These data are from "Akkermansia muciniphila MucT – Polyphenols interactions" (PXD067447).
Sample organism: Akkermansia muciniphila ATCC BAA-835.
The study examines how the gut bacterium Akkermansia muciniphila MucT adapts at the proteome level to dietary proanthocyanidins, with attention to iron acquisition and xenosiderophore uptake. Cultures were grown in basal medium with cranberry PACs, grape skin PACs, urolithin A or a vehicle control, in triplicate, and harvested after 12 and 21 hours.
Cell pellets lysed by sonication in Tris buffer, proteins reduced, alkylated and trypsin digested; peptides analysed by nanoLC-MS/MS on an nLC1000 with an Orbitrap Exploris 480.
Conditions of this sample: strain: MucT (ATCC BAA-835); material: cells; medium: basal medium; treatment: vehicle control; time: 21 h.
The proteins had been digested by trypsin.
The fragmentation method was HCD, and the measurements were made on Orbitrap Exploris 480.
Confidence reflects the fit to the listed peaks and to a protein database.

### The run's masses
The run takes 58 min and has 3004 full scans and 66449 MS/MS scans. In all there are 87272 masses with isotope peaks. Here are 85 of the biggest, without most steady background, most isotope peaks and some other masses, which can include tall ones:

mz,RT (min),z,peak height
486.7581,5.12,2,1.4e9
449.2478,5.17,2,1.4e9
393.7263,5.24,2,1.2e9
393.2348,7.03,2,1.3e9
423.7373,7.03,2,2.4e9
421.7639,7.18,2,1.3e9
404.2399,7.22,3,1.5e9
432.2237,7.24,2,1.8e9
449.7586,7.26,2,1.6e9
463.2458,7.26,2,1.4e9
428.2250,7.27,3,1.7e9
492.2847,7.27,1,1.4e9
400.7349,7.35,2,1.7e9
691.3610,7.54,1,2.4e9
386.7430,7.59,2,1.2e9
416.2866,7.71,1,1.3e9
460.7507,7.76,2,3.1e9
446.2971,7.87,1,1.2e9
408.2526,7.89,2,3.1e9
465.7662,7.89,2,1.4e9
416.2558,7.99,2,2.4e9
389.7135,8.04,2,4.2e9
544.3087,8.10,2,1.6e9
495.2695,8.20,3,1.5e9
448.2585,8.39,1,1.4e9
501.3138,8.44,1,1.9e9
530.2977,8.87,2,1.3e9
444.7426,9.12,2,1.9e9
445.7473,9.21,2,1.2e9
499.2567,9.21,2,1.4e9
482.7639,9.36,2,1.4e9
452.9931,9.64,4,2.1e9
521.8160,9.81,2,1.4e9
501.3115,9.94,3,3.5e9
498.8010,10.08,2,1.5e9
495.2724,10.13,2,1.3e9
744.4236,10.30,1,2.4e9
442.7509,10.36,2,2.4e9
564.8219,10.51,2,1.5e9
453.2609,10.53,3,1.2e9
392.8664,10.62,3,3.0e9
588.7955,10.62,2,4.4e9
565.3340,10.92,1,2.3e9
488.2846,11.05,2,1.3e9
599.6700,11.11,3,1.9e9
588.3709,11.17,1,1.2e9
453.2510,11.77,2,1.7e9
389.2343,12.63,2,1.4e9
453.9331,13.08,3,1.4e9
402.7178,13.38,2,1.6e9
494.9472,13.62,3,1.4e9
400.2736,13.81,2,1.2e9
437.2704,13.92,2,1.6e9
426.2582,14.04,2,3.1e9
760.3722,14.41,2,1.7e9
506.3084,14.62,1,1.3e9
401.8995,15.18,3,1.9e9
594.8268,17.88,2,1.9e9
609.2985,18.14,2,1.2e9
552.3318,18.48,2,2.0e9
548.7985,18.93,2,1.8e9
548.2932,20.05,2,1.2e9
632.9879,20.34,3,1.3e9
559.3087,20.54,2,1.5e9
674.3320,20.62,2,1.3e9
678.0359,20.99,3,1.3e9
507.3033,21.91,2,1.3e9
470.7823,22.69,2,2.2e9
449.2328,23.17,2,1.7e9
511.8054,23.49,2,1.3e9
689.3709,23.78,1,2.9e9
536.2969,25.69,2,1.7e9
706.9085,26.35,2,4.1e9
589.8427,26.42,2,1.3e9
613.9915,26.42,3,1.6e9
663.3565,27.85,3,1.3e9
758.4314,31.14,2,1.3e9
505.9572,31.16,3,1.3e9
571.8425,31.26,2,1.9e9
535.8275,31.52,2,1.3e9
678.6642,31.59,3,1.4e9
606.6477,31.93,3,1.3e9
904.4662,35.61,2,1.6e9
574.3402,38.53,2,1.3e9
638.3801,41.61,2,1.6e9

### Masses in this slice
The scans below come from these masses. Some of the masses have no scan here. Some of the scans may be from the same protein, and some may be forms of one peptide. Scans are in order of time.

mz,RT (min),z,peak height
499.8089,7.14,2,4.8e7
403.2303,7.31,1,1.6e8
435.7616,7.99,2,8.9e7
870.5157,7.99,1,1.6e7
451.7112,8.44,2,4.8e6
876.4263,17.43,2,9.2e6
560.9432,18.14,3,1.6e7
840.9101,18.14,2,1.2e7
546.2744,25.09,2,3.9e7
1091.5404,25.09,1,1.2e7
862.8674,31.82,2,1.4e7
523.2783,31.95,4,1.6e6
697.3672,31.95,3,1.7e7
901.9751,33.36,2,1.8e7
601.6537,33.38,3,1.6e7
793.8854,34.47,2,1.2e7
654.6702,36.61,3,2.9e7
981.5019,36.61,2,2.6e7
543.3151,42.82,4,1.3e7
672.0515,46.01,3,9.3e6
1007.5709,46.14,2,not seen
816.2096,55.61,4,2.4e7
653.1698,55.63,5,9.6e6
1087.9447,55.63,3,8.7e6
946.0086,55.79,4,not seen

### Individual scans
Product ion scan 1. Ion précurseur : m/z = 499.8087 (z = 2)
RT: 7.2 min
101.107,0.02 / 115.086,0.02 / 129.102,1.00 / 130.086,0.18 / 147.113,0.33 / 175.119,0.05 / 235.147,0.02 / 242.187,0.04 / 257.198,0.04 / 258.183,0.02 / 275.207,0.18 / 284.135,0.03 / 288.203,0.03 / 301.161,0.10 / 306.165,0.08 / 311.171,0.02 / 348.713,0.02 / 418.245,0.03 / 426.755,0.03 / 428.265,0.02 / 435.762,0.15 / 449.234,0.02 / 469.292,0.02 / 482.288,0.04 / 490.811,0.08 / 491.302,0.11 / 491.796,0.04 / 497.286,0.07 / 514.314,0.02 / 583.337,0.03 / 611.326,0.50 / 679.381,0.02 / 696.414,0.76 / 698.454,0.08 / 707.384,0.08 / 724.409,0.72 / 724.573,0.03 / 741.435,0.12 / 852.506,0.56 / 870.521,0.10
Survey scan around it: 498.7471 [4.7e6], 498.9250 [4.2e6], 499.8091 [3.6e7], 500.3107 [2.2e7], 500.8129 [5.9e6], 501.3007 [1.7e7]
Assignments: y1 at 147.11; y2 at 275.21; y6 at 698.45; b3 at 301.16; b5 at 497.29; b6 at 611.33; b6 2+ at 306.17; b7 at 724.41; b8 at 852.51; b8 2+ at 426.76; y1-H2O at 129.10; y1-NH3 at 130.09; y2-H2O at 257.20; y2-NH3 at 258.18; b3-NH3 at 284.14; b7-NH3 at 707.38; b8-NH3 2+ at 418.25; a7 at 696.41; internal IK at 242.19; internal PVN at 311.17; imm K at 101.11
Proposed sequence: SGRPVNIKK, almost certain, 99%

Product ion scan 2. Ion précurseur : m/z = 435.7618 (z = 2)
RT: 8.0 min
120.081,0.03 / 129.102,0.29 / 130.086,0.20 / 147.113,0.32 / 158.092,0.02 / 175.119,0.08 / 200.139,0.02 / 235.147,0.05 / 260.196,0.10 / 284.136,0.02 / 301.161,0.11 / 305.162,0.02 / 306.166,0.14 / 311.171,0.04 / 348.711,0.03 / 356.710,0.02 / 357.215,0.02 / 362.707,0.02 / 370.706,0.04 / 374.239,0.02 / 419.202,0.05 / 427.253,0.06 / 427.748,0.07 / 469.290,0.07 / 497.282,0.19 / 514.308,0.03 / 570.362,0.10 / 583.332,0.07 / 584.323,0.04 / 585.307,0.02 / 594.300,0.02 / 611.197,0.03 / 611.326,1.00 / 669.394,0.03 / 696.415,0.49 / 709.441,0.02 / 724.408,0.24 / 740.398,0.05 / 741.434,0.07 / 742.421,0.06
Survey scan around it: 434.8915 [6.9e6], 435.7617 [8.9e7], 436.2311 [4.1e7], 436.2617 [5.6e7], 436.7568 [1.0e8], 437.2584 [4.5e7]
Relative to scan 1, this peptide measures about 128.09 Da lighter. The peaks in common include scan 1's b3, b5, b6, b6 2+, b7 and y1. Moved by the same mass, divided by the ion's charge: that scan's b8 2+ to 362.71 (b7 2+ here), y6 to 570.36 (y5 here).
Assignments: y1 at 147.11; y2 at 260.20; y3 at 374.24; y5 at 570.36; b3 at 301.16; b5 at 497.28; b6 at 611.33; b6 2+ at 306.17; b7 at 724.41; b7 2+ at 362.71; y1-H2O at 129.10; y1-NH3 at 130.09; y3-NH3 at 357.22; y6-NH3 at 709.44; b3-NH3 at 284.14; b6-NH3 at 594.30; a5 at 469.29; a6 at 583.33; a7 at 696.42; internal PVN at 311.17
Proposed sequence: SGRPVNIK, almost certain, 99%

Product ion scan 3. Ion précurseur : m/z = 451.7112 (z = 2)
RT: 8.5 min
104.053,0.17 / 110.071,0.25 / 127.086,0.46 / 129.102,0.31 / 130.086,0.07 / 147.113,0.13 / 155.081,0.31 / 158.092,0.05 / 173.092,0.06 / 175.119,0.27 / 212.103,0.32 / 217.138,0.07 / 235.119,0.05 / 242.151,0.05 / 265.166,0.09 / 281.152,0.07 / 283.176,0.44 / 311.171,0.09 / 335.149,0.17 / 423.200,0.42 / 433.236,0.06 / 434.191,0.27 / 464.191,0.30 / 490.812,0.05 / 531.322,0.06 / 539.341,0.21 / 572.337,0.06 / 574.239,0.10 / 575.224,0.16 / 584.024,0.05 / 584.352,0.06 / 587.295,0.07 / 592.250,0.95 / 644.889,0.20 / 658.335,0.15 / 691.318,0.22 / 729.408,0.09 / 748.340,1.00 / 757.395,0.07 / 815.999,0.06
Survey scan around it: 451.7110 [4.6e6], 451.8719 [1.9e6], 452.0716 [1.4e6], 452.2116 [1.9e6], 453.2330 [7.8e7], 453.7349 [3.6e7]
Assignments: y1 at 175.12; y3 at 335.15; y4 at 464.19; y5 at 592.25; y6 at 691.32; y7 at 748.34; y8 2+ at 423.20; b2 at 155.08; b3 at 212.10; b4 at 311.17; y1-NH3 at 158.09; y5-H2O at 574.24; y5-NH3 at 575.22; a2 at 127.09; a4 at 283.18
Proposed sequence: GPGVQEGCR, almost certain, 99%

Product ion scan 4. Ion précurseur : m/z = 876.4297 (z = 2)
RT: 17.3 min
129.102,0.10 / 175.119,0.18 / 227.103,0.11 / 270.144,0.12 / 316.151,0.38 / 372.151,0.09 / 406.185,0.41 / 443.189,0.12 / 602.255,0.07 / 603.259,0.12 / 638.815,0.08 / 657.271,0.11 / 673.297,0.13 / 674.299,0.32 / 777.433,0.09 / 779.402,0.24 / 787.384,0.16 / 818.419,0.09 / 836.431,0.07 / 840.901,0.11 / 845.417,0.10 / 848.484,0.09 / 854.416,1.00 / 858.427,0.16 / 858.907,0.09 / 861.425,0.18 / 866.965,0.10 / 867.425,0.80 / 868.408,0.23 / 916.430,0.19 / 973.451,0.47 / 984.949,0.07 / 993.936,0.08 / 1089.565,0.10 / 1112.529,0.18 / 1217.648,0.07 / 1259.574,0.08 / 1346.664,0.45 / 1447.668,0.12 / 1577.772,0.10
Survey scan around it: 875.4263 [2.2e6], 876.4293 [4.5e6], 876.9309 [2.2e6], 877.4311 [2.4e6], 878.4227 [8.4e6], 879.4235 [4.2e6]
Assignments: y1 at 175.12; y3 at 406.19; y8 at 916.43; y9 at 973.45; y11 2+ at 638.82; b7 at 779.40; b8 at 836.43; b11 at 1089.57; b12 at 1217.65; b13 at 1346.66; y10-NH3 at 1112.53; y11-NH3 at 1259.57; y13-NH3 at 1447.67; b3-H2O at 270.14; b8-H2O at 818.42; precursor-H2O 2+ at 867.43
Proposed sequence: TSVTSFRGPGVQEGC[Propionamide]R, about even, 40%; or none of these, about even, 60%

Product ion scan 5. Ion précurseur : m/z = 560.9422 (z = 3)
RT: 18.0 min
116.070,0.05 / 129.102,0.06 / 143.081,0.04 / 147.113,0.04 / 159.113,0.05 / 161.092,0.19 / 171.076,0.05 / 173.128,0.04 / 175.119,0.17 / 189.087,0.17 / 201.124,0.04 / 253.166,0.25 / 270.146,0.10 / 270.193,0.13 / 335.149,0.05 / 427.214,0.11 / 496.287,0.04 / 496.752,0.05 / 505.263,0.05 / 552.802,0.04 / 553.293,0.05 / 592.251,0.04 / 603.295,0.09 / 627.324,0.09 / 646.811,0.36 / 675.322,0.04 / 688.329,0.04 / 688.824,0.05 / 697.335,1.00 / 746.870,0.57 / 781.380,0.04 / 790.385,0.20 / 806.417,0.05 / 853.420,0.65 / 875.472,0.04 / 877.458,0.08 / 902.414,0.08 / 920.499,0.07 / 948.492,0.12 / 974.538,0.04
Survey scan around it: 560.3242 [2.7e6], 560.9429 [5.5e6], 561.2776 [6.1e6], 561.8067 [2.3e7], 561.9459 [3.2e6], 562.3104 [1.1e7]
Against scan 3, the neutral mass is about 778.40 Da heavier. The peaks in common include scan 3's y1, y3 and y5.
Assignments: y1 at 175.12; y3 at 335.15; y5 at 592.25; y9 at 902.41; y11 2+ at 603.30; y12 2+ at 646.81; y13 2+ at 697.34; y14 2+ at 746.87; y15 2+ at 790.39; b2 at 189.09; y13-H2O 2+ at 688.33; y13-NH3 2+ at 688.82; y15-H2O 2+ at 781.38; b2-H2O at 171.08; b3-H2O at 270.15; a2 at 161.09; internal VT-CO at 173.13; internal VT at 201.12
Proposed sequence: TSVTSFRGPGVQEGCR, almost certain, 99%
Probable co-eluting peptide: IRPEFYAAR, charge 2, m/z 561.81; its peaks: b2 at 270.19; b4 at 496.29; y5 at 627.32; b6 at 806.42; y7 at 853.42; b7 at 877.46; b8 at 948.49

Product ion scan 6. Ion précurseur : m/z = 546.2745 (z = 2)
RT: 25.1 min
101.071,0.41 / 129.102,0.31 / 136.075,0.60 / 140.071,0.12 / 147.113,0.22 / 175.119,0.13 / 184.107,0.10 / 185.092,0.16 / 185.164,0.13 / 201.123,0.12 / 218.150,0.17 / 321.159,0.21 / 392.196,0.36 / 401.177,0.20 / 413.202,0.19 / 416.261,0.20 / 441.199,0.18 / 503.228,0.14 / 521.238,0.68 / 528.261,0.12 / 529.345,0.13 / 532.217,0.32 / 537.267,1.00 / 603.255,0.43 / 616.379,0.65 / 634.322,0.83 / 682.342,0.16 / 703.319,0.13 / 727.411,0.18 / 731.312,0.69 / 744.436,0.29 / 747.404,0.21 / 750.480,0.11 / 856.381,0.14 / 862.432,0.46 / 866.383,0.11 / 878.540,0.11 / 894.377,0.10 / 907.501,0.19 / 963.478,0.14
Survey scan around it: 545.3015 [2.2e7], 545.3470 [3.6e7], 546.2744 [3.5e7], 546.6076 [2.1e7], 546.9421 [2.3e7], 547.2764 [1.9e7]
Assignments: y1 at 147.11; y2 at 218.15; y3 at 321.16; y4 at 392.20; y5 at 521.24; y6 at 634.32; y7 at 747.40; y8 at 862.43; y9 at 963.48; y1-H2O at 129.10; y2-NH3 at 201.12; y5-H2O at 503.23; b4-NH3 at 441.20; b6-H2O at 682.34; b8-H2O at 856.38; a1 at 101.07; precursor-H2O 2+ at 537.27
Proposed sequence: QTDLLEACAK, almost certain, 99%
Probable co-eluting peptide: REDMAQYQSLIQR, charge 3, m/z 546.61; its peaks: y1 at 175.12; b3 at 401.18; y3 at 416.26; y4 at 529.35; b4 at 532.22; b5 at 603.26; y5 at 616.38; b6 at 731.31; y6 at 744.44; b7 at 894.38; y7 at 907.50

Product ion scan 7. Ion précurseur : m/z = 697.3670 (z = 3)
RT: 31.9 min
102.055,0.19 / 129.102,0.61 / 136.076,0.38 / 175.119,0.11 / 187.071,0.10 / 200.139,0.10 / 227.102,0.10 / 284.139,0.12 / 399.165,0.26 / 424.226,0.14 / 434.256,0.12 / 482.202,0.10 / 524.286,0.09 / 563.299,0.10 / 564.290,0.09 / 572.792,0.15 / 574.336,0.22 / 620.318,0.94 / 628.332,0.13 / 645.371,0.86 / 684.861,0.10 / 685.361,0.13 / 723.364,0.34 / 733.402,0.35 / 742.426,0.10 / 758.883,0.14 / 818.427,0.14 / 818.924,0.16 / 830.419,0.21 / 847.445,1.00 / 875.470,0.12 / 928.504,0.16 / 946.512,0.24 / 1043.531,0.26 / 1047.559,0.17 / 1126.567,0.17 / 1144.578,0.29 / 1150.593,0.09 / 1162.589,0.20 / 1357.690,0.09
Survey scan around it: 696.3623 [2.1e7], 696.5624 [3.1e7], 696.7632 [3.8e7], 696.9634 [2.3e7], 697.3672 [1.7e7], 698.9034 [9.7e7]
Assignments: y1 at 175.12; y3 at 434.26; y4 at 563.30; y5 at 620.32; y6 at 733.40; y7 at 847.45; y7 2+ at 424.23; y8 at 946.51; y9 at 1047.56; y9 2+ at 524.29; y10 at 1162.59; y12 2+ at 723.36; y13 2+ at 758.88; b5 at 574.34; b6 at 645.37; b7 at 742.43; b8 at 928.50; b9 at 1043.53; b10 at 1144.58; b10 2+ at 572.79; b12 at 1357.69; y7-NH3 at 830.42; b10-H2O at 1126.57; internal GE at 187.07; internal PW at 284.14; internal PWD at 399.17; imm E at 102.06
Proposed sequence: KGQFLAPWDTVNIGEKMR, almost certain, 99%

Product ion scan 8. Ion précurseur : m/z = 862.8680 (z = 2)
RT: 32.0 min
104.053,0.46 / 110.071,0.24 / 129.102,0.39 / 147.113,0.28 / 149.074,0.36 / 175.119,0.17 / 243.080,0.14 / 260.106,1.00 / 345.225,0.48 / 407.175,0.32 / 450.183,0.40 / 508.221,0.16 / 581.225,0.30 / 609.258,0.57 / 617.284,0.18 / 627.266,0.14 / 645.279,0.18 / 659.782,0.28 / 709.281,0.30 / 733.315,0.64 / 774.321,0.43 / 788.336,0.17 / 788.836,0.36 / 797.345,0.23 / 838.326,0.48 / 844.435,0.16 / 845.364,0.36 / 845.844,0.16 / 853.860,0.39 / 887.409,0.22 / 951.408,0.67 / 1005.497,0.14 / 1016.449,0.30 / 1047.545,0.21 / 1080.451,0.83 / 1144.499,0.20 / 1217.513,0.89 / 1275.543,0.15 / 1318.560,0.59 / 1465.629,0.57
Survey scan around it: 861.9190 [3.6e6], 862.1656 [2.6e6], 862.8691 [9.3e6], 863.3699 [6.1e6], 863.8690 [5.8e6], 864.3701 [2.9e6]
Assignments: no assignments
Proposed sequence: unidentified

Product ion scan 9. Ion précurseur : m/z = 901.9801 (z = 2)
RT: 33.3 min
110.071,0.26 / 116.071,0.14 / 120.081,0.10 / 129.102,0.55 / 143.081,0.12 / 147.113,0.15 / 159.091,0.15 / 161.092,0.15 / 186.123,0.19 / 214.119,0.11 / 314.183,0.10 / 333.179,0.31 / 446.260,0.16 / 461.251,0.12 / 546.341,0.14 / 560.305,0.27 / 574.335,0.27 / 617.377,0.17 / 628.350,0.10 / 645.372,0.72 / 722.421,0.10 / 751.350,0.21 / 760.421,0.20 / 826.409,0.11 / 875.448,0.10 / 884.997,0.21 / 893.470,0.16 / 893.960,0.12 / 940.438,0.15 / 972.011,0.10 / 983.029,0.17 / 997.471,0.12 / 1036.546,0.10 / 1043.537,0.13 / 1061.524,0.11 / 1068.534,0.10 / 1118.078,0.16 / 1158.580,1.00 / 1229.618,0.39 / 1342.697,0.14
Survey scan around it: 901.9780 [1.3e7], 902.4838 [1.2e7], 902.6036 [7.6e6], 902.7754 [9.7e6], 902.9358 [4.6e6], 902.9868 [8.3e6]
Against scan 7, the neutral mass is about 287.13 Da lighter. Shared peaks include that scan's b5, b6 and b9. Moved by the same mass: that scan's y5 to 333.18 (y3 here), y6 to 446.26 (y4 here), y7 to 560.31 (y5 here), y9 to 760.42 (y7 here), y10 to 875.45 (y8 here).
Assignments: y1 at 147.11; y3 at 333.18; y4 at 446.26; y5 at 560.31; y7 at 760.42; y8 at 875.45; y9 at 1061.52; y10 at 1158.58; y11 at 1229.62; y12 at 1342.70; b2 at 186.12; b3 at 314.18; b4 at 461.25; b5 at 574.34; b6 at 645.37; b9 at 1043.54; y1-H2O at 129.10; b6-NH3 at 628.35; a5 at 546.34; a6 at 617.38; precursor-NH3 2+ at 893.47; internal VN at 214.12; imm F at 120.08; imm W at 159.09
Proposed sequence: KGQFLAPWDTVNIGEK, almost certain, 99%

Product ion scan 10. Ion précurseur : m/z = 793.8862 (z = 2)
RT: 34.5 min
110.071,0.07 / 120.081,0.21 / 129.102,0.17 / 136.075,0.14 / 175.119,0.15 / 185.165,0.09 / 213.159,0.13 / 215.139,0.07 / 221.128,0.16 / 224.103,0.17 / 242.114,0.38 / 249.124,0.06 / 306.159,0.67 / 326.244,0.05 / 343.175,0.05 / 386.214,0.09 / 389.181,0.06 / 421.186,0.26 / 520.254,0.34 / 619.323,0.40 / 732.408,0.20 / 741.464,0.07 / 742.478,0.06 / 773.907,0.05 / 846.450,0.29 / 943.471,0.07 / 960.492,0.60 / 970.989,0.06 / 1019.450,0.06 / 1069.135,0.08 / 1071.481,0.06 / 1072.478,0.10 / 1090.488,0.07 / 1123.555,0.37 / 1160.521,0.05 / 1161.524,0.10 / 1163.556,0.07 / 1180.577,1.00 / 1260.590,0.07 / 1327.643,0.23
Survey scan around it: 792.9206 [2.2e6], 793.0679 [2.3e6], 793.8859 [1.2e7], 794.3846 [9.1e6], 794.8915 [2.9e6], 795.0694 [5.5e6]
Assignments: y1 at 175.12; y2 at 306.16; y3 at 421.19; y4 at 520.25; y5 at 619.32; y6 at 732.41; y7 at 846.45; y8 at 960.49; y9 at 1123.56; y10 at 1180.58; y11 at 1327.64; y8-NH3 at 943.47; y10-NH3 at 1163.56; b3-H2O at 242.11; b4-H2O at 389.18; internal LV-CO at 185.17; internal LV at 213.16; internal TF-CO at 221.13; internal TF at 249.12; imm F at 120.08; imm Y at 136.08
Proposed sequence: GTTFGYNNLVVDMR, almost certain, 99%

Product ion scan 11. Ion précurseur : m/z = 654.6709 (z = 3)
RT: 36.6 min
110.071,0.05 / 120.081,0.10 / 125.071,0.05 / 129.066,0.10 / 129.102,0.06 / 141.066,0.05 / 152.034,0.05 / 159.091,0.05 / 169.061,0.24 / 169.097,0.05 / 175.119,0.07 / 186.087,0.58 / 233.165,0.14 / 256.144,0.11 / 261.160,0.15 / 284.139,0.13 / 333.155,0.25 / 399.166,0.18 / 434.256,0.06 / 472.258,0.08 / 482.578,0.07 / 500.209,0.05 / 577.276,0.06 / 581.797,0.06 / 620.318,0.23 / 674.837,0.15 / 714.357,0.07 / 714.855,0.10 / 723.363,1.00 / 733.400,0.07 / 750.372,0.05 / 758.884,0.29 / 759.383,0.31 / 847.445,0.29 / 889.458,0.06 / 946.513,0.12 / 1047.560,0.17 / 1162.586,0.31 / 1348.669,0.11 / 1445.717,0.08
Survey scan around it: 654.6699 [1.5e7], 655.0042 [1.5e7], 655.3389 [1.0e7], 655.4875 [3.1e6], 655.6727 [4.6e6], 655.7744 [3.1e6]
Relative to scan 7, this peptide measures about 128.09 Da lighter. Recurring here: scan 7's y5, y6, y7, y8, y9, y10, y12 2+ and y13 2+.
Assignments: y1 at 175.12; y3 at 434.26; y5 at 620.32; y6 at 733.40; y7 at 847.45; y8 at 946.51; y9 at 1047.56; y10 at 1162.59; y10 2+ at 581.80; y11 at 1348.67; y11 2+ at 674.84; y12 at 1445.72; y12 2+ at 723.36; y13 2+ at 758.88; b2 at 186.09; b3 at 333.16; y12-H2O 2+ at 714.36; y12-NH3 2+ at 714.86; y13-NH3 2+ at 750.37; b2-NH3 at 169.06; internal AP at 169.10; internal FL-CO at 233.17; internal PW-CO at 256.14; internal FL at 261.16; internal PW at 284.14; internal PWD at 399.17; imm F at 120.08; imm W at 159.09; y13 2+ M+1 at 759.38
Proposed sequence: GQFLAPWDTVNIGEKMR, almost certain, 99%

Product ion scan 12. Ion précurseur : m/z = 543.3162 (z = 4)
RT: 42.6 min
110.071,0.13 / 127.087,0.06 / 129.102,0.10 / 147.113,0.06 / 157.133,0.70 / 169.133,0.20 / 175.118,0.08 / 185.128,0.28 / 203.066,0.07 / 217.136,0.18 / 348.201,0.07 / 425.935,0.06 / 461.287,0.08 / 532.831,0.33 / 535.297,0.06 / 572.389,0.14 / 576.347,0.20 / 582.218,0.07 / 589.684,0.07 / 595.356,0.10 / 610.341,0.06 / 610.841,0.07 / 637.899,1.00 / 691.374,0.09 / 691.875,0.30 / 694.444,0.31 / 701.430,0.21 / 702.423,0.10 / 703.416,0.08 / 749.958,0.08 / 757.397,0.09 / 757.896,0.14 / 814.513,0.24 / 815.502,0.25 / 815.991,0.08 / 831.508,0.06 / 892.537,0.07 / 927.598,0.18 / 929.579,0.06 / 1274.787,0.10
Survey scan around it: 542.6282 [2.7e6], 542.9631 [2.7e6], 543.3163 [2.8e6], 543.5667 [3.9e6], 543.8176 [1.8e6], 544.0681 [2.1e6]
Assignments: y1 at 175.12; y5 at 572.39; y6 at 701.43; y7 at 814.51; y8 at 927.60; y9 2+ at 532.83; y11 at 1274.79; y11 2+ at 637.90; y12 2+ at 694.44; y14 2+ at 815.50; y15 3+ at 576.35; y16 2+ at 892.54; y16 3+ at 595.36; b2 at 185.13; y13-NH3 2+ at 749.96; a2 at 157.13; internal SD at 203.07; internal PLH at 348.20; internal IPLH at 461.29; internal PLHLLE at 703.42; imm H at 110.07
Proposed sequence: ALSDGPNQIPLHLLEGVLKR, almost certain, 99%

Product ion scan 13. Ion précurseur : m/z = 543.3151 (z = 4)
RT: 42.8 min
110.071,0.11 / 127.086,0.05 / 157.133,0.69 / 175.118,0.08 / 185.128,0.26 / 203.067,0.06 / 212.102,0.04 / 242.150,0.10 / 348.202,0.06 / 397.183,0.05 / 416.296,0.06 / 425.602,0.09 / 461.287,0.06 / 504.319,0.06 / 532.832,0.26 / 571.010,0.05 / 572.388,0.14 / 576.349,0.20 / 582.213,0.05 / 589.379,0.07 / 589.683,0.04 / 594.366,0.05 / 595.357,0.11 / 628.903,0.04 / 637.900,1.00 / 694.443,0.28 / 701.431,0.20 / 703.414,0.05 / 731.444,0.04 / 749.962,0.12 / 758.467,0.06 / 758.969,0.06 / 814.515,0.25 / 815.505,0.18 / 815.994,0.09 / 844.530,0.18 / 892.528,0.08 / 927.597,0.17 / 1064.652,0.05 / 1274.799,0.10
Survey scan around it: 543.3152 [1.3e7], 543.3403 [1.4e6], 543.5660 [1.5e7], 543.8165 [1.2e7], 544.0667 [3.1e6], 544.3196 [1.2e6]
Same precursor as scan 12 and at about the same time. Shared peaks include that scan's y8, y9 2+, y11, y11 2+, y12 2+, y15 3+, y16 2+ and y16 3+.
Assignments: y1 at 175.12; y3 at 416.30; y5 at 572.39; y6 at 701.43; y7 at 814.52; y8 at 927.60; y9 at 1064.65; y9 2+ at 532.83; y10 2+ at 589.38; y11 at 1274.80; y11 2+ at 637.90; y11 3+ at 425.60; y12 2+ at 694.44; y13 2+ at 758.47; y15 3+ at 576.35; y16 2+ at 892.53; y16 3+ at 595.36; b2 at 185.13; y11-H2O 2+ at 628.90; y13-NH3 2+ at 749.96; a2 at 157.13; internal SD at 203.07; internal PN at 212.10; internal QI at 242.15; internal PLH at 348.20; internal GPNQ at 397.18; internal IPLH at 461.29; internal PLHLLE at 703.41; imm H at 110.07; y13 2+ M+1 at 758.97
Proposed sequence: ALSDGPNQIPLHLLEGVLKR, almost certain, 99%

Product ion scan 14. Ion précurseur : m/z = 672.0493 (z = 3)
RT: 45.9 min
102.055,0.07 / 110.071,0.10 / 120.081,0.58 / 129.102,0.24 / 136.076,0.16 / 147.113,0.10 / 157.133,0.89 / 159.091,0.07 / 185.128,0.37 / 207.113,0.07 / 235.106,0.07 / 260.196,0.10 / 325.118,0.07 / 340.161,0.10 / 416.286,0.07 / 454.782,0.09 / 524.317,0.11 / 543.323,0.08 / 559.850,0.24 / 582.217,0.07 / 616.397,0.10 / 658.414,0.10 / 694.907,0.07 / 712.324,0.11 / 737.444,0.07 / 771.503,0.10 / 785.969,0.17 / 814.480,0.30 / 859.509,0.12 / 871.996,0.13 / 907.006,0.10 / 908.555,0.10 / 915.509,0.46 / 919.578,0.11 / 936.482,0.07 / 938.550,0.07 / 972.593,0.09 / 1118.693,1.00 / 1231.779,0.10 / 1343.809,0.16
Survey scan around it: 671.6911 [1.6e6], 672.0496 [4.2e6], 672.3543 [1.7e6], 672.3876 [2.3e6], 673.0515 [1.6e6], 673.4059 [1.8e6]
Relative to scan 13, the neutral mass is about 156.11 Da lighter. Shared peaks include scan 13's b2. Shifted by that mass: that scan's y3 to 260.20 (y2 here), y5 to 416.29 (y4 here), y7 to 658.41 (y6 here), y8 to 771.50 (y7 here), y9 to 908.56 (y8 here).
Assignments: y1 at 147.11; y2 at 260.20; y4 at 416.29; y6 at 658.41; y7 at 771.50; y8 at 908.56; y8 2+ at 454.78; y10 at 1118.69; y10 2+ at 559.85; y11 at 1231.78; y11 2+ at 616.40; y13 2+ at 737.44; y14 2+ at 785.97; y15 2+ at 814.48; y16 2+ at 872.00; y17 2+ at 915.51; b2 at 185.13; y1-H2O at 129.10; y17-NH3 2+ at 907.01; a2 at 157.13; internal PNQ at 340.16; imm E at 102.06; imm H at 110.07
Proposed sequence: ALSDGPNQIPLHLLEGVLK, almost certain, 99%

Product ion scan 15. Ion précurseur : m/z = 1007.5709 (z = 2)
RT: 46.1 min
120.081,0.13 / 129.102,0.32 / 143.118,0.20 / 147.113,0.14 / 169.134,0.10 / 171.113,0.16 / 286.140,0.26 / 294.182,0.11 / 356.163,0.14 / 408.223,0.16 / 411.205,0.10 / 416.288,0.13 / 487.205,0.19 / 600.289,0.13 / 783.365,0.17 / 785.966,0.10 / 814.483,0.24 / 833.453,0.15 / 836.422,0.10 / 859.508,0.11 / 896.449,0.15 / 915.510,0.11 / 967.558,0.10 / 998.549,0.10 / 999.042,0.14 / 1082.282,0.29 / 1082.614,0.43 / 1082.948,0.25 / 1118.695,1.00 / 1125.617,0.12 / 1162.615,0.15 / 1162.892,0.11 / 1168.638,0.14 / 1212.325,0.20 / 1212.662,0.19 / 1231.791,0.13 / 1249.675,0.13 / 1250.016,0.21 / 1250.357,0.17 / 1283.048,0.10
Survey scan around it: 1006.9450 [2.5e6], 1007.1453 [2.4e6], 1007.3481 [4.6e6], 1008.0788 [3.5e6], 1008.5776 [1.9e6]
Same neutral mass as scan 14, at another charge and at about the same time. The peaks in common include that scan's y1, y4, y10, y11, y14 2+, y15 2+ and y17 2+.
Assignments: y1 at 147.11; y4 at 416.29; y10 at 1118.70; y11 at 1231.79; y14 2+ at 785.97; y15 2+ at 814.48; y17 2+ at 915.51; b8 at 783.37; b9 at 896.45; y1-H2O at 129.10; internal EGV at 286.14
Proposed sequence: ALSDGPNQIPLHLLEGVLK, highly likely, 90%

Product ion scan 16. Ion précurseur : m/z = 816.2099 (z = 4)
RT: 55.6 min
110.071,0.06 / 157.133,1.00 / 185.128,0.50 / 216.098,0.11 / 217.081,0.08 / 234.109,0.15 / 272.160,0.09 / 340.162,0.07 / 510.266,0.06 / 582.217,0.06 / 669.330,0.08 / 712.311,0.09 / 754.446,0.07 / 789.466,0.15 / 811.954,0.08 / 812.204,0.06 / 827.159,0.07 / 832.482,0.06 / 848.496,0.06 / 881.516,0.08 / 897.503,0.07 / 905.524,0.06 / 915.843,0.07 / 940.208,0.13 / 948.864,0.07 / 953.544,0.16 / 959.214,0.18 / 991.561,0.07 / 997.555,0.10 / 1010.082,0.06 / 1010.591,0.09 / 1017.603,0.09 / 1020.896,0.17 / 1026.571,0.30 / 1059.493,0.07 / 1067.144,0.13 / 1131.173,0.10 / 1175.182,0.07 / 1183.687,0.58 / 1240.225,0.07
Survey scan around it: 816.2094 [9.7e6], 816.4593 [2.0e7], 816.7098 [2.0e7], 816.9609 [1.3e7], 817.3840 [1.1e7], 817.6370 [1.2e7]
Relative to scan 12, this peptide measures about 1091.57 Da heavier. The peaks in common include scan 12's b2. Shifted by that mass, divided by the ion's charge: that scan's y11 2+ to 1183.69 (y21 2+ here), y12 2+ to 1240.23 (y22 2+ here), y15 3+ to 940.21 (y25 3+ here), y16 3+ to 959.21 (y26 3+ here).
Assignments: y2 at 234.11; y6 at 669.33; y13 2+ at 754.45; y15 2+ at 832.48; y17 2+ at 953.54; y18 2+ at 1010.08; y21 2+ at 1183.69; y21 3+ at 789.47; y22 2+ at 1240.23; y22 3+ at 827.16; y25 3+ at 940.21; y26 3+ at 959.21; y27 3+ at 997.56; y28 3+ at 1026.57; b2 at 185.13; b3 at 272.16; y2-H2O at 216.10; y2-NH3 at 217.08; y21-NH3 2+ at 1175.18; a2 at 157.13; precursor-NH3 4+ at 811.95; internal PNQ at 340.16; imm H at 110.07; precursor-NH3 4+ M+1 at 812.20; y18 2+ M+1 at 1010.59
Proposed sequence: ALSDGPNQIPLHLLEGVLKRLQSIHQAVQS, highly likely, 90%

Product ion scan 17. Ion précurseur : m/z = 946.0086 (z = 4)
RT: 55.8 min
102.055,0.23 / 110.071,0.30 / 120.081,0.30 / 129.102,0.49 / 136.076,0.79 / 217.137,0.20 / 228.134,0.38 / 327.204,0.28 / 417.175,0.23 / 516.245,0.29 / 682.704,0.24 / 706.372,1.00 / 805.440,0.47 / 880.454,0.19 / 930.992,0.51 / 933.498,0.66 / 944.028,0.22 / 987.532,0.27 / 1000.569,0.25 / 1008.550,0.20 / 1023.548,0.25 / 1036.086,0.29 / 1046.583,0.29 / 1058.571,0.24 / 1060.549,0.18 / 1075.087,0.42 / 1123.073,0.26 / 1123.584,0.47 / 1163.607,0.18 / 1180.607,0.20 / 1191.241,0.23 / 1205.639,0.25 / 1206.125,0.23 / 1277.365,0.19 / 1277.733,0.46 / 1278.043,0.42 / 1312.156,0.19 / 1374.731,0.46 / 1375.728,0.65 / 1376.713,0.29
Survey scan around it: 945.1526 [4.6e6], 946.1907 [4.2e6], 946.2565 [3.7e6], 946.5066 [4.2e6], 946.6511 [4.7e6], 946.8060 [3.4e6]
Assignments: y6 at 706.37; y7 at 805.44; y8 at 933.50; y9 at 1046.58; b17 2+ at 930.99; b18 2+ at 987.53; b20 2+ at 1058.57; y21-H2O 2+ at 1180.61; a1 at 102.06; internal QV at 228.13; imm H at 110.07; imm F at 120.08; imm Y at 136.08
Proposed sequence: ELKLPVVTDVHTAQEAEIAAEYVDLLQVPAFLCR, about even, 60%; or none of these, about even, 40%

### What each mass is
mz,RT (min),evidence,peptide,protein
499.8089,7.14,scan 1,SGRPVNIKK,3-deoxy-8-phosphooctulonate synthase (B2UPX8)
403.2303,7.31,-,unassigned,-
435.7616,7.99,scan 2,SGRPVNIK,3-deoxy-8-phosphooctulonate synthase (B2UPX8)
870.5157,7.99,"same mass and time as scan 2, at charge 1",SGRPVNIK,3-deoxy-8-phosphooctulonate synthase (B2UPX8)
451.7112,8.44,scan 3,GPGVQEGCR,3-deoxy-8-phosphooctulonate synthase (B2UPX8)
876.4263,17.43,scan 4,TSVTSFRGPGVQEGC[Propionamide]R (only a guess),"3-deoxy-8-phosphooctulonate synthase (B2UPX8), if the peptide is right"
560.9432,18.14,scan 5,TSVTSFRGPGVQEGCR,3-deoxy-8-phosphooctulonate synthase (B2UPX8)
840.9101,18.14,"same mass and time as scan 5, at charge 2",TSVTSFRGPGVQEGCR,3-deoxy-8-phosphooctulonate synthase (B2UPX8)
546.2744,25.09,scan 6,QTDLLEACAK,3-deoxy-8-phosphooctulonate synthase (B2UPX8)
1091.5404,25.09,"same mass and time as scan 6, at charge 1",QTDLLEACAK,3-deoxy-8-phosphooctulonate synthase (B2UPX8)
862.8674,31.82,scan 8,unassigned,-
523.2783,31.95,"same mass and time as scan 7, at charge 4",KGQFLAPWDTVNIGEKMR,3-deoxy-8-phosphooctulonate synthase (B2UPX8)
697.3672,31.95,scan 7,KGQFLAPWDTVNIGEKMR,3-deoxy-8-phosphooctulonate synthase (B2UPX8)
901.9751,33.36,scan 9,KGQFLAPWDTVNIGEK,3-deoxy-8-phosphooctulonate synthase (B2UPX8)
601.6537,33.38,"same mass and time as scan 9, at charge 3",KGQFLAPWDTVNIGEK,3-deoxy-8-phosphooctulonate synthase (B2UPX8)
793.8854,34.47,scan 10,GTTFGYNNLVVDMR,3-deoxy-8-phosphooctulonate synthase (B2UPX8)
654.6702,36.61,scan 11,GQFLAPWDTVNIGEKMR,3-deoxy-8-phosphooctulonate synthase (B2UPX8)
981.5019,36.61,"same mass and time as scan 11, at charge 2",GQFLAPWDTVNIGEKMR,3-deoxy-8-phosphooctulonate synthase (B2UPX8)
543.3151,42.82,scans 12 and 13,ALSDGPNQIPLHLLEGVLKR,3-deoxy-8-phosphooctulonate synthase (B2UPX8)
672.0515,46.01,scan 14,ALSDGPNQIPLHLLEGVLK,3-deoxy-8-phosphooctulonate synthase (B2UPX8)
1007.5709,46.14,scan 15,ALSDGPNQIPLHLLEGVLK,3-deoxy-8-phosphooctulonate synthase (B2UPX8)
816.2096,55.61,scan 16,ALSDGPNQIPLHLLEGVLKRLQSIHQAVQS,3-deoxy-8-phosphooctulonate synthase (B2UPX8)
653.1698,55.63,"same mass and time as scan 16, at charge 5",ALSDGPNQIPLHLLEGVLKRLQSIHQAVQS,3-deoxy-8-phosphooctulonate synthase (B2UPX8)
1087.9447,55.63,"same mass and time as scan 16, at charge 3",ALSDGPNQIPLHLLEGVLKRLQSIHQAVQS,3-deoxy-8-phosphooctulonate synthase (B2UPX8)
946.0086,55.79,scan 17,ELKLPVVTDVHTAQEAEIAAEYVDLLQVPAFLCR (uncertain),"3-deoxy-8-phosphooctulonate synthase (B2UPX8), if the peptide is right"

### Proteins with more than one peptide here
- Scans 1, 2, 3, 5, 6, 7, 9, 10, 11, 12, 13, 14, 15 and 16: 12 peptides of 3-deoxy-8-phosphooctulonate synthase (Amuc_0676, B2UPX8). These scans cover residues 60-75, 117-152, 165-178 and 242-271 of its 271 residues. Scans 4 and 17 may belong here too.